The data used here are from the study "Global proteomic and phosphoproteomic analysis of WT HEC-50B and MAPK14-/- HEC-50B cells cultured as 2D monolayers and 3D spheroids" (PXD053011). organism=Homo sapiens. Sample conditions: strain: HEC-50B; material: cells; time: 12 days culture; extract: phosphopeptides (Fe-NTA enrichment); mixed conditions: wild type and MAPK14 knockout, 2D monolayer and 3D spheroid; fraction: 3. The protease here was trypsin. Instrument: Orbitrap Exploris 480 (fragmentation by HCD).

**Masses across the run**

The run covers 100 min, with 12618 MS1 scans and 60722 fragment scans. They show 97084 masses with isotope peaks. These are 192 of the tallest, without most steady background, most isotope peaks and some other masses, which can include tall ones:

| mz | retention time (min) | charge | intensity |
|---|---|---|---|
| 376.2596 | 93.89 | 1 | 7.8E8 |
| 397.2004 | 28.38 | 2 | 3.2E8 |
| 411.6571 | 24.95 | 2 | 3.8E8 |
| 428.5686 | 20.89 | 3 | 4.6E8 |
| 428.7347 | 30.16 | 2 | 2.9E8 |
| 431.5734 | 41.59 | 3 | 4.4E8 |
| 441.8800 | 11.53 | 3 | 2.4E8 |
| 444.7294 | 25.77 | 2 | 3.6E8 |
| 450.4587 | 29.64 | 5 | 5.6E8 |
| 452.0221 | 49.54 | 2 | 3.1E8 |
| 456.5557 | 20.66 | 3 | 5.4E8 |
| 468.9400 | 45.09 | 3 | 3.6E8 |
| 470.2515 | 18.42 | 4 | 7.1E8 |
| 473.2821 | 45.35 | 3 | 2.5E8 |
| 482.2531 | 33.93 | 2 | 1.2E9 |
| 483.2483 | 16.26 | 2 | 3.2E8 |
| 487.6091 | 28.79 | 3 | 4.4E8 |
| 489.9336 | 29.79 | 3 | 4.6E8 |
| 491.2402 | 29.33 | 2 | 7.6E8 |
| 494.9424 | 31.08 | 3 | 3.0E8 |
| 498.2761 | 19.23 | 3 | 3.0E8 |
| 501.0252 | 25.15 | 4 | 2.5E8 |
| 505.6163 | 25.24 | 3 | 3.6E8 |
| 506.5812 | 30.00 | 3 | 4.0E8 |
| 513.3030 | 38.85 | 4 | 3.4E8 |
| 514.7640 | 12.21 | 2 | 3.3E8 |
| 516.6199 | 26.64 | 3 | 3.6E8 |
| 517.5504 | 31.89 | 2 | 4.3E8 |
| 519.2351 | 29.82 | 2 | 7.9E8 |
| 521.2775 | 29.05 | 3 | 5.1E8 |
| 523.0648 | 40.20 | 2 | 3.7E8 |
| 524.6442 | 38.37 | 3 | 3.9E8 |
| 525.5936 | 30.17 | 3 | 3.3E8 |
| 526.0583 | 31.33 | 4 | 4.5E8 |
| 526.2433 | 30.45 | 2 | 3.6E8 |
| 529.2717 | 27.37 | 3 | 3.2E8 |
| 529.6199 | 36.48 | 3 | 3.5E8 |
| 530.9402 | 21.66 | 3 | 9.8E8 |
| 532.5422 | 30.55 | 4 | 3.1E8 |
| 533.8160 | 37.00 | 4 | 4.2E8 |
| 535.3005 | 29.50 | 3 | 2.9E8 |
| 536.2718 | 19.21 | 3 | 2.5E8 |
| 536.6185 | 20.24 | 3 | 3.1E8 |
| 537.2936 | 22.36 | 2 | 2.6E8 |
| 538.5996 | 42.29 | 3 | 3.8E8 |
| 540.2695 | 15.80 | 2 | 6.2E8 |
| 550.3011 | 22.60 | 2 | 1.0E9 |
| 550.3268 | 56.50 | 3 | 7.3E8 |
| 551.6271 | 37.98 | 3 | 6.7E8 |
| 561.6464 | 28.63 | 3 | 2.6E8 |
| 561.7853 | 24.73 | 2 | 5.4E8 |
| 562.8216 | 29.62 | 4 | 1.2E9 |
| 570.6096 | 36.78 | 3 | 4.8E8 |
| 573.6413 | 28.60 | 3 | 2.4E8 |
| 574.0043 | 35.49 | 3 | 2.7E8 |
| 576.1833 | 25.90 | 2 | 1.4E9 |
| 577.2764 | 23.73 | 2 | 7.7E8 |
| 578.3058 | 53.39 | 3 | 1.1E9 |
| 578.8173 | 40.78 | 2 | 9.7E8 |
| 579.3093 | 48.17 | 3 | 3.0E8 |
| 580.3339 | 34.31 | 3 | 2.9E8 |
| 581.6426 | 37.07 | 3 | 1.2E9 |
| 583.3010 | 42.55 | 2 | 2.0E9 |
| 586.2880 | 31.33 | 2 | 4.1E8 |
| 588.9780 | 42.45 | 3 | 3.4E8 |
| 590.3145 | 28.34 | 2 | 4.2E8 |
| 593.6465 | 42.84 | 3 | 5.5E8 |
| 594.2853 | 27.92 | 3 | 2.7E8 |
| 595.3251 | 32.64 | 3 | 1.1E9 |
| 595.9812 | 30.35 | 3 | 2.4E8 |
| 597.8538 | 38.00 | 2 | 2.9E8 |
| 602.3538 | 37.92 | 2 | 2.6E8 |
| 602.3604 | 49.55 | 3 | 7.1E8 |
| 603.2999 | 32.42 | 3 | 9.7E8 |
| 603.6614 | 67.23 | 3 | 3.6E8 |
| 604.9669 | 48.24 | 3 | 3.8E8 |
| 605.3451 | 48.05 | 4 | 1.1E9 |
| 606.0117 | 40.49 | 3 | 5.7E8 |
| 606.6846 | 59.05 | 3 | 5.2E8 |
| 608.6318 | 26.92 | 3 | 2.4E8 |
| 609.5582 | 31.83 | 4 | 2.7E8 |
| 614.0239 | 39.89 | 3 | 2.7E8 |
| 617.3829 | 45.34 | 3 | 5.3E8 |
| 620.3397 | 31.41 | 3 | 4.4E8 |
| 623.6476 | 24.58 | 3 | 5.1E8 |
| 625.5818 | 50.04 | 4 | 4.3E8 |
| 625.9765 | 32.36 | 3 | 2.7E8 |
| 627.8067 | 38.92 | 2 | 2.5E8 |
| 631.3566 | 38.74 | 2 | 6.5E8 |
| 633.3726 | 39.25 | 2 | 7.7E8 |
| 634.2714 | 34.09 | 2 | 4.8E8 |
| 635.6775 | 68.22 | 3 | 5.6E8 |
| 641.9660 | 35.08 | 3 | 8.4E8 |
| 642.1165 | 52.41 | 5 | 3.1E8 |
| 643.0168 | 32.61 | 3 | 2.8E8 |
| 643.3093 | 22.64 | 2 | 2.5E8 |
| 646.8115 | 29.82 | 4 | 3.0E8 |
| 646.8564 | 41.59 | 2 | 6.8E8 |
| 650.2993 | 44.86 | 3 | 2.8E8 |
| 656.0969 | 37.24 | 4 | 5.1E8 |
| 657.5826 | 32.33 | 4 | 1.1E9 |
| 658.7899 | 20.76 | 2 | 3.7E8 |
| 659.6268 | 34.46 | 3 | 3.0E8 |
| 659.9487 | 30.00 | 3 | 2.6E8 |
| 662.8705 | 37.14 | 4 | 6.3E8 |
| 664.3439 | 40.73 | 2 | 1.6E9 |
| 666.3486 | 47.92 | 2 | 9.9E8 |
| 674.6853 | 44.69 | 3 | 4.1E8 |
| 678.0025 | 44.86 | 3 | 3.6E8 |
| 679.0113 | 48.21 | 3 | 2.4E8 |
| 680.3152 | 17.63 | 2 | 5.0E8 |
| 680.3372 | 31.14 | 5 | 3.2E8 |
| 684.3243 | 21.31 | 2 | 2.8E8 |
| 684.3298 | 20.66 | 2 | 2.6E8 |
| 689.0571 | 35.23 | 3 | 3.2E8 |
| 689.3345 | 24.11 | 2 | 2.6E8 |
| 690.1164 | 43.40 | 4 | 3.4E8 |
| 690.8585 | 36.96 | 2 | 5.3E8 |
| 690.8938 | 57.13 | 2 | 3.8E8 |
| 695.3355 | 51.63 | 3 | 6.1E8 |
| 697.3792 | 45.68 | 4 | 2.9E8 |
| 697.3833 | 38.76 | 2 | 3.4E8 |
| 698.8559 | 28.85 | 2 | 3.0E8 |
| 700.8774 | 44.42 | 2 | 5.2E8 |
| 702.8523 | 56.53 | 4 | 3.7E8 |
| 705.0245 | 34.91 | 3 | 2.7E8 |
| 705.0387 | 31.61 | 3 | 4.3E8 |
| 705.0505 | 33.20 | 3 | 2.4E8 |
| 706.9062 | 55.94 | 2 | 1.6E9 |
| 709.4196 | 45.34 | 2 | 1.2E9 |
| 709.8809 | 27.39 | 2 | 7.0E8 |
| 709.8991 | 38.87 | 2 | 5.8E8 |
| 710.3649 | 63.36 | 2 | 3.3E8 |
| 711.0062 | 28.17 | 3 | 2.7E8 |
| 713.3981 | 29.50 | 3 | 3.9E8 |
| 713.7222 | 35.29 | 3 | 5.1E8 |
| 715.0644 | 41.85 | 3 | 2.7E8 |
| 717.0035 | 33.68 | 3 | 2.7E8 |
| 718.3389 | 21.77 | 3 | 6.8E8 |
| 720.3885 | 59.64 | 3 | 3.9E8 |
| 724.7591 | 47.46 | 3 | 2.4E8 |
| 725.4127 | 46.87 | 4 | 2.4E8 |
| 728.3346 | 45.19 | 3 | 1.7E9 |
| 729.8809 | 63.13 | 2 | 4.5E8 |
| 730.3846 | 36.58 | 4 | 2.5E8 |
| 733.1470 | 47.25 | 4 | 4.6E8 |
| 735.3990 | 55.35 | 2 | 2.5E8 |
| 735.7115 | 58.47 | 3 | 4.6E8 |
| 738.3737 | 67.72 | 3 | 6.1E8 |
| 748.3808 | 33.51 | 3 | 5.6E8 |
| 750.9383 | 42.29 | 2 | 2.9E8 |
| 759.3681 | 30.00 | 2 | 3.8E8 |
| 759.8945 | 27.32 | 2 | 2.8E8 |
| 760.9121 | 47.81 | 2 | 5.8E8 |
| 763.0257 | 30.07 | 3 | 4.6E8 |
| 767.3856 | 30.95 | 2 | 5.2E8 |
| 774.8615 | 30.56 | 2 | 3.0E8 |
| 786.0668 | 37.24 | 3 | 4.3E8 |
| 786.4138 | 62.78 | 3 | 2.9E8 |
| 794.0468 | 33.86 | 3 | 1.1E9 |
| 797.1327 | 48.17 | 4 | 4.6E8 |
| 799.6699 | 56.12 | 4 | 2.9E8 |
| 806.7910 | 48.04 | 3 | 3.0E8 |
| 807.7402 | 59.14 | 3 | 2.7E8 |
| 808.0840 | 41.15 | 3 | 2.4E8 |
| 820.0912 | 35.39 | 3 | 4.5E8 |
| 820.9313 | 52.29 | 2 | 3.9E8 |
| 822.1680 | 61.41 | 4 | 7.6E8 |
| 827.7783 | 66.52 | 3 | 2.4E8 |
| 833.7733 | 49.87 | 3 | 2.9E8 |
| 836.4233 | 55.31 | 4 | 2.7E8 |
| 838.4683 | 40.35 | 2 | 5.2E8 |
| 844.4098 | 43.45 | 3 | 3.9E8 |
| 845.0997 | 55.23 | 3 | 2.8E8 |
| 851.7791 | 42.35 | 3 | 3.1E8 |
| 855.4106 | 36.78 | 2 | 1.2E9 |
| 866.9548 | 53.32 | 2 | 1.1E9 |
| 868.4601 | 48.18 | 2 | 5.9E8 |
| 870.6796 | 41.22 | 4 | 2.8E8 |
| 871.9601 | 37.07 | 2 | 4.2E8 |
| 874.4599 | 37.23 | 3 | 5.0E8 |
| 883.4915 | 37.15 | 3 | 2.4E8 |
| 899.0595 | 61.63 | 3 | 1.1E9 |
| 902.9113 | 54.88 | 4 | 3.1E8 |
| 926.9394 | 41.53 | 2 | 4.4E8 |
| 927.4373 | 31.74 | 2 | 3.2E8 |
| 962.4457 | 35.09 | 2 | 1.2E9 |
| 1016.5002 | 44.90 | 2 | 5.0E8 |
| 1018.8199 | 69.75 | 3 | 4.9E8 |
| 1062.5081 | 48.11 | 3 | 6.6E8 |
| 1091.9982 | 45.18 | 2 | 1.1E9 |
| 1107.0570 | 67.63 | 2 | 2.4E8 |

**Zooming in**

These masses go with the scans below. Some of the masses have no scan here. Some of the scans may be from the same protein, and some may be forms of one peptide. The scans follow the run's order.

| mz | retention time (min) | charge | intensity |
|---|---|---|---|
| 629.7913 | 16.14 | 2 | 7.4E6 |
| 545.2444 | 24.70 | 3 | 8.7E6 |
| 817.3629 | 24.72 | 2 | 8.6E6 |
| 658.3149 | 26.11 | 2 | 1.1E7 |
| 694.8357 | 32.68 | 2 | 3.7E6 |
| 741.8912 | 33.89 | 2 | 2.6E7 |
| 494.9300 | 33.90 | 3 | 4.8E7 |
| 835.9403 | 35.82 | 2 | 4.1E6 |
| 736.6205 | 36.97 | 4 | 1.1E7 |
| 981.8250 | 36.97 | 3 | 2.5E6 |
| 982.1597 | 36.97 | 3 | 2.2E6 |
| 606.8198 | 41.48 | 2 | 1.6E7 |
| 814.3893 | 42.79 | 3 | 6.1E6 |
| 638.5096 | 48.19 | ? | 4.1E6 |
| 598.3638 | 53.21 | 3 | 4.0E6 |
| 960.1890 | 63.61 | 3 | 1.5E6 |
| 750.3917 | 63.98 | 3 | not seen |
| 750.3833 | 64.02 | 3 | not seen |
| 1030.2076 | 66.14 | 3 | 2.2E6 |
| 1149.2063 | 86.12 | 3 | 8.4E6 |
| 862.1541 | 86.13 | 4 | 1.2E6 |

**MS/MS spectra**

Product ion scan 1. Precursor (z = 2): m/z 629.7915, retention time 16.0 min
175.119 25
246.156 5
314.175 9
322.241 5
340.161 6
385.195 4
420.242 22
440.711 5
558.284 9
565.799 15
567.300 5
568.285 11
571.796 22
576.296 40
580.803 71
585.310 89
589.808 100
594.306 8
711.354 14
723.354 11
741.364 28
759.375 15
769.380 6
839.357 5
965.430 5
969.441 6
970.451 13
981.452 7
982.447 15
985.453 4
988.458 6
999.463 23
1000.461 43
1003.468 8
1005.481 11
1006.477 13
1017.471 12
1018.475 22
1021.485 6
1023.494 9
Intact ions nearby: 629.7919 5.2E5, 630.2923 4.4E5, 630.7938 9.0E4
Interpretation: [+304.2071]-DSS[+79.9663]PNQAR
Estimated confidence: probable
Lower-ranked matches: [+304.2071]-DS[+79.9663]SPNQAR, unlikely
Protein: Polypyrimidine tract-binding protein 1 (PTBP1, P26599)
Marked peaks under the best match: 585.310 = y5 | 580.803 = prec-H3PO4++ | 576.296 = b3-H3PO4 | 741.364 = y7-H3PO4 | 175.119 = y1 | 420.242 = b1 | 568.285 = y5-NH3 | 340.161 = internal PNQ | 246.156 = y2

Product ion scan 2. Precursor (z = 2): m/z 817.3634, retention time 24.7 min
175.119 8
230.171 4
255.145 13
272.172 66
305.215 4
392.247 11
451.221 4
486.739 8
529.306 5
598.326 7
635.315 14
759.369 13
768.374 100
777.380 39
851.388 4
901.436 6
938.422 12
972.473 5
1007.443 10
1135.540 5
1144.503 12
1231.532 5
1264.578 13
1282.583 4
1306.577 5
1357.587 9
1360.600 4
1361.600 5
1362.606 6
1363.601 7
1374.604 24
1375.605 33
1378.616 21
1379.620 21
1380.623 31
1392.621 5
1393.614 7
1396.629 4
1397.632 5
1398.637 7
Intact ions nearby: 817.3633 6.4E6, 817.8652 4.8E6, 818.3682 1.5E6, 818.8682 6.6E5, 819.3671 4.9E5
Interpretation: [+304.2071]-SHS[+79.9663]SSEAYEPR
Estimated confidence: confident
Protein: Protein AHNAK2 (AHNAK2, Q8IVF2)
Marked peaks: 768.374 = prec-H3PO4++ | 272.172 = y2 | 635.315 = y5 | 255.145 = y2-NH3 | 1264.578 = b9-H3PO4 | 938.422 = y8 | 1144.503 = y10-H3PO4 | 392.247 = b1 | 1007.443 = y9-H3PO4 | 175.119 = y1 | 486.739 = b7-H3PO4++ | 598.326 = b3-H3PO4 | 901.436 = b6-H3PO4 | 1135.540 = b8-H3PO4 | 529.306 = b2 | 972.473 = b7-H3PO4 | 851.388 = y7 | 305.215 = intact tag | 451.221 = b6-H3PO4++

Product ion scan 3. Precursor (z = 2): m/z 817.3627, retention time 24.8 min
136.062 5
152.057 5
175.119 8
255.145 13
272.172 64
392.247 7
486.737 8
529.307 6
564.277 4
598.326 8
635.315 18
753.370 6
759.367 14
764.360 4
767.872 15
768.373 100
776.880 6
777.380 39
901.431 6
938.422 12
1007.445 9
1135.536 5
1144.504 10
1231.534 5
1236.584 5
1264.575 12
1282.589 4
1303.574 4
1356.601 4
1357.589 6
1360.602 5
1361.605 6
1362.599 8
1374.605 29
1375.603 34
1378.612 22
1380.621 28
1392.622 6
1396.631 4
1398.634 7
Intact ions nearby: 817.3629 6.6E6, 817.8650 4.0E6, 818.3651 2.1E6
The same precursor as scan 2 and at about the same time. The peaks in common include scan 2's b1, b2, y1, y2, y5 and y8.
Interpretation: [+304.2071]-SHS[+79.9663]SSEAYEPR
Estimated confidence: confident
Protein: Protein AHNAK2 (AHNAK2, Q8IVF2)
Marked peaks: 768.373 = prec-H3PO4++ | 272.172 = y2 | 635.315 = y5 | 255.145 = y2-NH3 | 1264.575 = b9-H3PO4 | 938.422 = y8 | 1144.504 = y10-H3PO4 | 1007.445 = y9-H3PO4 | 486.737 = b7-H3PO4++ | 598.326 = b3-H3PO4 | 175.119 = y1 | 392.247 = b1 | 901.431 = b6-H3PO4 | 529.307 = b2 | 1135.536 = b8-H3PO4 | 564.277 = y4 | 764.360 = y6

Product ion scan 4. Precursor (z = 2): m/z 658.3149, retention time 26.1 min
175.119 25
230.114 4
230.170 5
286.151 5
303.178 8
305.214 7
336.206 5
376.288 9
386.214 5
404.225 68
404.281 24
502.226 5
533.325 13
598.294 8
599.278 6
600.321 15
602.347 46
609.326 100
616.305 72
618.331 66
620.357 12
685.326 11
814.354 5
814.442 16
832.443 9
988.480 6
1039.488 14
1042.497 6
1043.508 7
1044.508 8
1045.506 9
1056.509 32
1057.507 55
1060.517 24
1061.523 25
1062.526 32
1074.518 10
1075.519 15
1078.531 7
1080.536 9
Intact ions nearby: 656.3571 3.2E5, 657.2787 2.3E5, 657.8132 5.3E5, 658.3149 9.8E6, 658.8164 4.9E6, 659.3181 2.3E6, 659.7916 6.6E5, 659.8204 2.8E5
Interpretation: [+304.2071]-VES[+79.9663]PDTQR
Estimated confidence: confident
Protein: Krueppel-like factor 3 (KLF3, P57682)
Marked peaks: 609.326 = prec-H3PO4++ | 616.305 = y5 | 404.225 = y3 | 602.347 = b3-H3PO4 | 175.119 = y1 | 404.281 = b1 | 533.325 = b2 | 685.326 = y6-H3PO4 | 376.288 = a1 | 303.178 = y2 | 598.294 = y5-H2O | 305.214 = intact tag | 599.278 = y5-NH3 | 502.226 = y4-NH3 | 386.214 = y3-H2O | 286.151 = y2-NH3 | 230.114 = internal TQ

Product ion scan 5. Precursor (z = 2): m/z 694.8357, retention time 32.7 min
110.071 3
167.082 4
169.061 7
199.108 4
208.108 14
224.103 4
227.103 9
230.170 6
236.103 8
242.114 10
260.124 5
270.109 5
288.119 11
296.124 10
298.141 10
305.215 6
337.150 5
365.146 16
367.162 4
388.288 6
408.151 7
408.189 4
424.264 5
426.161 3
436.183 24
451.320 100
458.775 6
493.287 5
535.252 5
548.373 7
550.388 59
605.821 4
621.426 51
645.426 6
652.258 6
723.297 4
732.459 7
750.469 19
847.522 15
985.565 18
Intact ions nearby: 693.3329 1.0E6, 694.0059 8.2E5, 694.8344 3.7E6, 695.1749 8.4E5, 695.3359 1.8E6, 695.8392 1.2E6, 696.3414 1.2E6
Interpretation: [+42.0106]-SGTSS[+79.9663]PEAVK[+304.2071]
Estimated confidence: probable
Protein: Protein MON2 homolog (MON2, Q7Z3U7)
Marked peaks: 451.320 = y1 | 550.388 = y2 | 621.426 = y3 | 750.469 = y4 | 847.522 = y5 | 288.119 = b3 | 298.141 = internal PEA | 227.103 = internal PE | 169.061 = b2-H2O | 732.459 = y4-H2O | 305.215 = intact tag | 458.775 = y6-H3PO4++ | 270.109 = b3-H2O | 260.124 = a3 | 424.264 = y5++ | 199.108 = internal PE-CO

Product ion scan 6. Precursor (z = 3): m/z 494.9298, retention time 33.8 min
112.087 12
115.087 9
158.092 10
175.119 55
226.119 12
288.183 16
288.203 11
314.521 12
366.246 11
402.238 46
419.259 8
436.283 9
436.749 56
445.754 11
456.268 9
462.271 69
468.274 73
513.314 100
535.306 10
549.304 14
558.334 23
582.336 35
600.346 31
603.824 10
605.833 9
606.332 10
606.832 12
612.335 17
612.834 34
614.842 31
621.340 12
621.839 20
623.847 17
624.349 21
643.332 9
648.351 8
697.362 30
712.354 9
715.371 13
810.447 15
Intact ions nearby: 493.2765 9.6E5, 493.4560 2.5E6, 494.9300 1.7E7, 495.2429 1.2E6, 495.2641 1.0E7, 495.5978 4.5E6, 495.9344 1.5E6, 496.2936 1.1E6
Interpretation: [+304.2071]-NRLDS[+79.9663]PQIR
Estimated confidence: confident
Protein: SLIT-ROBO Rho GTPase-activating protein 2 (SRGAP2, O75044)
Marked peaks: 513.314 = y4 | 462.271 = prec-H3PO4+++ | 436.749 = b5-H3PO4++ | 175.119 = y1 | 402.238 = b4++ | 582.336 = y5-H3PO4 | 697.362 = y6-H3PO4 | 558.334 = b2-NH3 | 288.183 = b2++ | 810.447 = y7-H3PO4 | 549.304 = b7-H3PO4++ | 112.087 = R-NH3 immonium | 226.119 = internal PQ | 288.203 = y2 | 158.092 = y1-NH3 | 419.259 = b1

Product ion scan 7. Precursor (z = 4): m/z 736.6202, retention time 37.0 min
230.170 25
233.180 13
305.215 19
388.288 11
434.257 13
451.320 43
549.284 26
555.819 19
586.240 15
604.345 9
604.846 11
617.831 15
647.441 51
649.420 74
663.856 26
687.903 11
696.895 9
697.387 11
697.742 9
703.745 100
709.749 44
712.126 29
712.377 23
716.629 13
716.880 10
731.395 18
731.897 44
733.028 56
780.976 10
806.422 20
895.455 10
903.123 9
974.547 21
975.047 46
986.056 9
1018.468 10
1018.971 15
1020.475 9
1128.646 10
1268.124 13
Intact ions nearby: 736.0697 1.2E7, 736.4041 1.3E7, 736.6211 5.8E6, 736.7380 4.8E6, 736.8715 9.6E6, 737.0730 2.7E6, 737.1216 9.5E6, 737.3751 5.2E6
Interpretation: [+304.2071]-EK[+304.2071]EDTDVADGC[+57.0215]RET[+79.9663]PTK[+304.2071]
Estimated confidence: probable
Protein: Protein AHNAK2 (AHNAK2, Q8IVF2)
Marked peaks: 649.420 = y3 | 451.320 = y1 | 712.126 = prec-H3PO4++++ | 549.284 = y6-H2O++ | 663.856 = b6++ | 712.377 = prec-H3PO4++++ isotope | 806.422 = b9++ | 555.819 = b4++ | 305.215 = intact tag | 617.831 = y8-H3PO4++ | 434.257 = b1

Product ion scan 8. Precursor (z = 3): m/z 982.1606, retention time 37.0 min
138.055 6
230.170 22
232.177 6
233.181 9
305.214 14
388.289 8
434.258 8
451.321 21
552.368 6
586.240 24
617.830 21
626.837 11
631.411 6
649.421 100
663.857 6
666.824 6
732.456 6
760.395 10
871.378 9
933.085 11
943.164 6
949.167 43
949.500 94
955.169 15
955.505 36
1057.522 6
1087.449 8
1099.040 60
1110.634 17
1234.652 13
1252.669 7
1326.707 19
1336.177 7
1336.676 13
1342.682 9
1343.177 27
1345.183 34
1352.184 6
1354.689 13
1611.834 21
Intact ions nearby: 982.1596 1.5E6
Interpretation: [+304.2071]-EK[+304.2071]EDTDVADGC[+57.0215]RET[+79.9663]PTK[+304.2071] at M+1
Estimated confidence: confident
Protein: Protein AHNAK2 (AHNAK2, Q8IVF2)
Marked peaks: 649.421 = y3 | 949.500 = prec-H3PO4+++ isotope | 1099.040 = b14-H3PO4++ | 949.167 = prec-H3PO4+++ | 617.830 = y8-H3PO4++ | 1611.834 = b9 | 451.321 = y1 | 1326.707 = b6 | 1110.634 = b4 | 305.214 = intact tag | 1234.652 = y8-H3PO4 | 760.395 = y11-H3PO4++ | 434.258 = b1 | 631.411 = y3-H2O | 666.824 = y8++ | 1057.522 = b13++ | 663.857 = b6++ | 552.368 = y2 | 732.456 = y4-H3PO4

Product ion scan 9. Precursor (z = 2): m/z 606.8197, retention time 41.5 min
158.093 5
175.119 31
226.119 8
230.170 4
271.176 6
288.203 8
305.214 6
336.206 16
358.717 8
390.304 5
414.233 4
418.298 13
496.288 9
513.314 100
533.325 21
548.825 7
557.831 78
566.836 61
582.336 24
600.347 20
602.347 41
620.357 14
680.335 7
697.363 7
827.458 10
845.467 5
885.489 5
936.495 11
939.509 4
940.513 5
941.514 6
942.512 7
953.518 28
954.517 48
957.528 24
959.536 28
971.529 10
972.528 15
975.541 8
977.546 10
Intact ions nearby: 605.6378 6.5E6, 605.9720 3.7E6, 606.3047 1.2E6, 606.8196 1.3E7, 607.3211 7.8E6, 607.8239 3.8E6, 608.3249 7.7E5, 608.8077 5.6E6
Relative to scan 6, this peptide measures about 270.14 Da lighter. Shared peaks include scan 6's y1, y2 and y4.
Interpretation: [+304.2071]-LDS[+79.9663]PQIR
Estimated confidence: confident
Protein: SLIT-ROBO Rho GTPase-activating protein 2 (SRGAP2, O75044)
Marked peaks: 513.314 = y4 | 557.831 = prec-H3PO4++ | 602.347 = b3-H3PO4 | 175.119 = y1 | 582.336 = y5-H3PO4 | 533.325 = b2 | 418.298 = b1 | 827.458 = b5-H3PO4 | 496.288 = y4-NH3 | 288.203 = y2 | 226.119 = internal PQ | 697.363 = y6-H3PO4 | 271.176 = y2-NH3 | 305.214 = intact tag | 158.093 = y1-NH3 | 390.304 = a1

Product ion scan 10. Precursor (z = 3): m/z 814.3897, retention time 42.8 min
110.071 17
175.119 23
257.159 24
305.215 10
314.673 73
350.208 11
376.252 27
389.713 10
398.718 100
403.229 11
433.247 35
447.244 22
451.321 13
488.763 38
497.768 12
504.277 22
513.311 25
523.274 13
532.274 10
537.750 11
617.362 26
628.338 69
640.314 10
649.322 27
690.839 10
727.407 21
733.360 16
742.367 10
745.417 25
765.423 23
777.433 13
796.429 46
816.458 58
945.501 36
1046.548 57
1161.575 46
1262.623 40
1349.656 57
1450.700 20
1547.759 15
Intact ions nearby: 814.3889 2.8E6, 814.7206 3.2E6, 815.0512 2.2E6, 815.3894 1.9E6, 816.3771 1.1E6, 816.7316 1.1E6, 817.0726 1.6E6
Interpretation: [+304.2071]-AHDVS[+79.9663]PTSTDTEAQLTVER
Estimated confidence: confident
Protein: Protein AHNAK2 (AHNAK2, Q8IVF2)
Marked peaks: 398.718 = b5-H3PO4++ | 314.673 = b3++ | 628.338 = b3 | 816.458 = y7 | 1046.548 = y9 | 1349.656 = y12 | 796.429 = b5-H3PO4 | 1161.575 = y10 | 1262.623 = y11 | 945.501 = y8 | 376.252 = b1 | 649.322 = b10-H3PO4++ | 617.362 = y5 | 513.311 = b2 | 745.417 = y6 | 257.159 = b2++ | 175.119 = y1 | 504.277 = y4 | 447.244 = b6-H3PO4++ | 727.407 = b4 | 1450.700 = y13 | 110.071 = H immonium | 1547.759 = y14 | 497.768 = b7-H3PO4++ | 537.750 = b7-H2O++ | 403.229 = y3 | 305.215 = intact tag

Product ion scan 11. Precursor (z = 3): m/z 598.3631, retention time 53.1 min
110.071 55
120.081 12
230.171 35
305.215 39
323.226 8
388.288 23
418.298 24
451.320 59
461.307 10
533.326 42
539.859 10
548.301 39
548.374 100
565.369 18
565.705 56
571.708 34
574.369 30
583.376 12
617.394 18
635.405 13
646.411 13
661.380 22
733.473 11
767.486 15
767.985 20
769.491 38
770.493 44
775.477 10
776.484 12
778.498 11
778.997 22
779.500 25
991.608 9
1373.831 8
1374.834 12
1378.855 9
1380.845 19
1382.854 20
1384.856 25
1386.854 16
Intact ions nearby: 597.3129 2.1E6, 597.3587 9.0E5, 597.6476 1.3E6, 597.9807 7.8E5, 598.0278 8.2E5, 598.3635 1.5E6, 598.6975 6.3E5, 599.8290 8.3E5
Interpretation: [+304.2071]-LDLK[+304.2071]S[+79.9663]PK[+304.2071]
Estimated confidence: confident
Protein: Protein AHNAK2 (AHNAK2, Q8IVF2)
Marked peaks: 548.374 = y2 | 451.320 = y1 | 565.705 = prec-H3PO4+++ | 533.326 = b2 | 305.215 = intact tag | 574.369 = b5-H3PO4++ | 418.298 = b1 | 617.394 = y3-H3PO4 | 646.411 = b3 | 539.859 = b4++

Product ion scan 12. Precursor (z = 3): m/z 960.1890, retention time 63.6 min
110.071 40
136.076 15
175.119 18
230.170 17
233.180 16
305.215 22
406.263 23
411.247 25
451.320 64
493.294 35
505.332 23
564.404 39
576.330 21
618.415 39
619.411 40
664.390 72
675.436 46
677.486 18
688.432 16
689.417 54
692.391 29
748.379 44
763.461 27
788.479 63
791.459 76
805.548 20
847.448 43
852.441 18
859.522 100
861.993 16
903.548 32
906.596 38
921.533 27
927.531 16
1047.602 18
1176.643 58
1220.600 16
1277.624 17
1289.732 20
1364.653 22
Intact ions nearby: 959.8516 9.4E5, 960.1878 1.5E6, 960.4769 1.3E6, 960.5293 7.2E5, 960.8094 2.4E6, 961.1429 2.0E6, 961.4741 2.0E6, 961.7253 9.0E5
Interpretation: [+304.2071]-TSPVVAPTSEPSS[+79.9663]PLHTQLLK[+304.2071] at M+1
Estimated confidence: possible
Lower-ranked matches: [+304.2071]-TSPVVAPTS[+79.9663]EPSSPLHTQLLK[+304.2071] at M+1, unlikely; [+304.2071]-TSPVVAPTSEPS[+79.9663]SPLHTQLLK[+304.2071] at M+1, unlikely
Protein: SLIT-ROBO Rho GTPase-activating protein 2 (SRGAP2, O75044)
Marked peaks under the best match: 859.522 = b6 | 451.320 = y1 | 788.479 = b5 | 689.417 = b4 | 110.071 = H immonium | 564.404 = y2 | 906.596 = y5 | 493.294 = b2 | 406.263 = b1 | 305.215 = intact tag | 805.548 = y4 | 677.486 = y3 | 861.993 = y13-H3PO4++

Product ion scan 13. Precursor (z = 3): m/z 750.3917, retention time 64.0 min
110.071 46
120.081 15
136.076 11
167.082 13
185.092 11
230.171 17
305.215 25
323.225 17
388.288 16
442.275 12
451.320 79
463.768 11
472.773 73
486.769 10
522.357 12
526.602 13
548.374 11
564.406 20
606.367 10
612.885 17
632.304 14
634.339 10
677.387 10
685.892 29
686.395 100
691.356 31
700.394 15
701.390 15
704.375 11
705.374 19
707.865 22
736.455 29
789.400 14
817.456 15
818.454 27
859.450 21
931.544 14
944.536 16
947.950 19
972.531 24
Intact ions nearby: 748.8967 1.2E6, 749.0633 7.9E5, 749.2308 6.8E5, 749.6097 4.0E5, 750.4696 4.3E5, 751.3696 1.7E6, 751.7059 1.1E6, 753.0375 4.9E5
Interpretation: [+304.2071]-AEADVS[+79.9663]LPSMQGDLK[+304.2071]
Estimated confidence: probable
Protein: Protein AHNAK2 (AHNAK2, Q8IVF2)
Marked peaks: 451.320 = y1 | 691.356 = b4 | 736.455 = y4 | 305.215 = intact tag | 972.531 = b7-H3PO4 | 859.450 = b6-H3PO4 | 564.406 = y2

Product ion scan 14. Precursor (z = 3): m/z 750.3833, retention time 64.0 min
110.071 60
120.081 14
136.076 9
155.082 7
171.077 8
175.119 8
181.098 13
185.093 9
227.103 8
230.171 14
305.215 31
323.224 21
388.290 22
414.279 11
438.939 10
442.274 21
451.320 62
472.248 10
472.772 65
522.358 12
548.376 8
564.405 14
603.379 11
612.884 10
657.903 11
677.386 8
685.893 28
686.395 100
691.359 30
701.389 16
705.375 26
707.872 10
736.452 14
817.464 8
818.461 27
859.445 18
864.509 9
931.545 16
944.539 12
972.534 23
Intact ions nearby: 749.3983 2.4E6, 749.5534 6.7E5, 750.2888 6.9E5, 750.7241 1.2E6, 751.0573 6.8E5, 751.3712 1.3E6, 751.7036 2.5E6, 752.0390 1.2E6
Same precursor as scan 13 and at about the same time. The peaks in common include scan 13's b4, y1, y2 and y4.
Interpretation: [+304.2071]-AEADVS[+79.9663]LPSMQGDLK[+304.2071]
Estimated confidence: probable
Lower-ranked matches: [+304.2071]-AEADVSLPS[+79.9663]MQGDLK[+304.2071], unlikely
Protein: Protein AHNAK2 (AHNAK2, Q8IVF2)
Marked peaks under the best match: 451.320 = y1 | 305.215 = intact tag | 691.359 = b4 | 972.534 = b7-H3PO4 | 859.445 = b6-H3PO4 | 736.452 = y4 | 564.405 = y2 | 864.509 = y5

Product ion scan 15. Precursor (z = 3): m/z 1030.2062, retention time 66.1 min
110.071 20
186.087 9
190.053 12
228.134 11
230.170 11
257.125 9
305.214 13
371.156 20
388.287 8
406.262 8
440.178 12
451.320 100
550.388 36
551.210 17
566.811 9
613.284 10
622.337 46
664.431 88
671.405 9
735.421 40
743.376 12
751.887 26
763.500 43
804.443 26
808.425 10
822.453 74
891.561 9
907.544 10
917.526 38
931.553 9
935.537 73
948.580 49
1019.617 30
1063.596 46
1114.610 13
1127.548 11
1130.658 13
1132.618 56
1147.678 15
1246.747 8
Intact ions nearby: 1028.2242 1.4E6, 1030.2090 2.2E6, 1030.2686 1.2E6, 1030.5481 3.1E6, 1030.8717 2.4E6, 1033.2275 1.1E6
Interpretation: [+304.2071]-TTDLSIQS[+79.9663]PSADLEVQAGQVNVK[+304.2071]
Estimated confidence: confident
Protein: Protein AHNAK2 (AHNAK2, Q8IVF2)
Marked peaks: 451.320 = y1 | 664.431 = y3 | 822.453 = b5 | 935.537 = b6 | 1132.618 = b8-H3PO4 | 948.580 = y6 | 1063.596 = b7 | 622.337 = b3 | 763.500 = y4 | 735.421 = b4 | 917.526 = b6-H2O | 550.388 = y2 | 1019.617 = y7 | 804.443 = b5-H2O | 371.156 = internal PSAD | 1147.678 = y8 | 305.214 = intact tag | 1130.658 = y8-NH3 | 228.134 = internal VQ | 613.284 = internal PSADLE | 907.544 = a6 | 891.561 = y5 | 257.125 = internal QAG | 186.087 = internal GQ | 931.553 = y6-NH3 | 406.262 = b1 | 1246.747 = y9

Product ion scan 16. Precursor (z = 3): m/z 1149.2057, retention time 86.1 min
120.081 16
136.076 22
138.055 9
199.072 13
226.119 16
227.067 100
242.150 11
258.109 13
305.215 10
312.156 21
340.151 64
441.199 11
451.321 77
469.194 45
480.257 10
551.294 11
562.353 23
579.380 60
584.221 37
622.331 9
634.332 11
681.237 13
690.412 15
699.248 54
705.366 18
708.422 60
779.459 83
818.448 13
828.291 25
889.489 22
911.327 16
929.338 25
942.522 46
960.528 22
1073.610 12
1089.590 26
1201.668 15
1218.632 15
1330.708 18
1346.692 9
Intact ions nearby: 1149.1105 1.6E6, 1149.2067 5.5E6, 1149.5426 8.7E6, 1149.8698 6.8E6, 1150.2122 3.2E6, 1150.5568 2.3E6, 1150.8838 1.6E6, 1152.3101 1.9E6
Interpretation: [+42.0106]-S[+79.9663]DLEDDETPQLSAHALAALQEFYAEQK[+304.2071]
Estimated confidence: confident
Protein: EEF1A lysine methyltransferase 1 (EEF1AKMT1, Q8WVE0)
Marked peaks: 227.067 = b2-H3PO4 | 779.459 = y4 | 451.321 = y1 | 340.151 = b3-H3PO4 | 708.422 = y3 | 579.380 = y2 | 699.248 = b6-H3PO4 | 942.522 = y5 | 469.194 = b4-H3PO4 | 584.221 = b5-H3PO4 | 1089.590 = y6 | 828.291 = b7-H3PO4 | 929.338 = b8-H3PO4 | 562.353 = y2-NH3 | 136.076 = Y immonium | 120.081 = F immonium | 226.119 = internal PQ | 1218.632 = y7 | 690.412 = y3-H2O | 258.109 = internal QE | 634.332 = internal PQLSAH | 242.150 = internal QL | 305.215 = intact tag | 1346.692 = y8

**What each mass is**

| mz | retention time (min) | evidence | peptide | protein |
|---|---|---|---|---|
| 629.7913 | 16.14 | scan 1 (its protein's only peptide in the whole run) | [+304.2071]-DSS[+79.9663]PNQAR (site uncertain) | PTBP1 (rests on one peptide) |
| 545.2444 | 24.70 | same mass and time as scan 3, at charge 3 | [+304.2071]-SHS[+79.9663]SSEAYEPR | AHNAK2 |
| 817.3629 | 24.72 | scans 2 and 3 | [+304.2071]-SHS[+79.9663]SSEAYEPR | AHNAK2 |
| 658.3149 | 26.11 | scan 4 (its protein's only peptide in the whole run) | [+304.2071]-VES[+79.9663]PDTQR | KLF3 (rests on one peptide) |
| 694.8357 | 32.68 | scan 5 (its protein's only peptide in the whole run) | [+42.0106]-SGTSS[+79.9663]PEAVK[+304.2071] | MON2 (rests on one peptide) |
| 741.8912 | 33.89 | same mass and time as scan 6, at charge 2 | [+304.2071]-NRLDS[+79.9663]PQIR | SRGAP2 |
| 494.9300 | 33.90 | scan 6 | [+304.2071]-NRLDS[+79.9663]PQIR | SRGAP2 |
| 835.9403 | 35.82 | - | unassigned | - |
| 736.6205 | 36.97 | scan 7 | [+304.2071]-EK[+304.2071]EDTDVADGC[+57.0215]RET[+79.9663]PTK[+304.2071] | AHNAK2 |
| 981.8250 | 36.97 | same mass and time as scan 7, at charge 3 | [+304.2071]-EK[+304.2071]EDTDVADGC[+57.0215]RET[+79.9663]PTK[+304.2071] | AHNAK2 |
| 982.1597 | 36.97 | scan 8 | [+304.2071]-EK[+304.2071]EDTDVADGC[+57.0215]RET[+79.9663]PTK[+304.2071] at M+1 | AHNAK2 |
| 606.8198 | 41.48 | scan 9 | [+304.2071]-LDS[+79.9663]PQIR | SRGAP2 |
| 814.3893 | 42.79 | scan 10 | [+304.2071]-AHDVS[+79.9663]PTSTDTEAQLTVER | AHNAK2 |
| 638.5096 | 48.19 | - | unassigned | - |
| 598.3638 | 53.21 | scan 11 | [+304.2071]-LDLK[+304.2071]S[+79.9663]PK[+304.2071] | AHNAK2 |
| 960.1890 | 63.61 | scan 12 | [+304.2071]-TSPVVAPTSEPSS[+79.9663]PLHTQLLK[+304.2071] at M+1 (site uncertain) | SRGAP2 |
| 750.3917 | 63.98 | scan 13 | [+304.2071]-AEADVS[+79.9663]LPSMQGDLK[+304.2071] | AHNAK2 |
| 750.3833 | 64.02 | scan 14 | [+304.2071]-AEADVS[+79.9663]LPSMQGDLK[+304.2071] (site uncertain) | AHNAK2 |
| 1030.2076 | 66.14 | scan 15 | [+304.2071]-TTDLSIQS[+79.9663]PSADLEVQAGQVNVK[+304.2071] | AHNAK2 |
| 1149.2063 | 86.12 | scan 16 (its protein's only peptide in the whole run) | [+42.0106]-S[+79.9663]DLEDDETPQLSAHALAALQEFYAEQK[+304.2071] | EEF1AKMT1 (rests on one peptide) |
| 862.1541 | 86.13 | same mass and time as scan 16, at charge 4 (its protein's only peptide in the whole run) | [+42.0106]-S[+79.9663]DLEDDETPQLSAHALAALQEFYAEQK[+304.2071] | EEF1AKMT1 (rests on one peptide) |

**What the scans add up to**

- Scans 2, 3, 7, 8, 10, 11, 13, 14 and 15: 6 peptides of Protein AHNAK2 (AHNAK2, Q8IVF2). These scans cover residues 215-231, 278-288, 290-308, 1108-1114, 1703-1725 and 3338-3352 of its 5795 residues.
- Scans 6, 9 and 12: 3 peptides of SLIT-ROBO Rho GTPase-activating protein 2 (SRGAP2, O75044). These scans cover residues 912-920 and 982-1002 of its 1071 residues.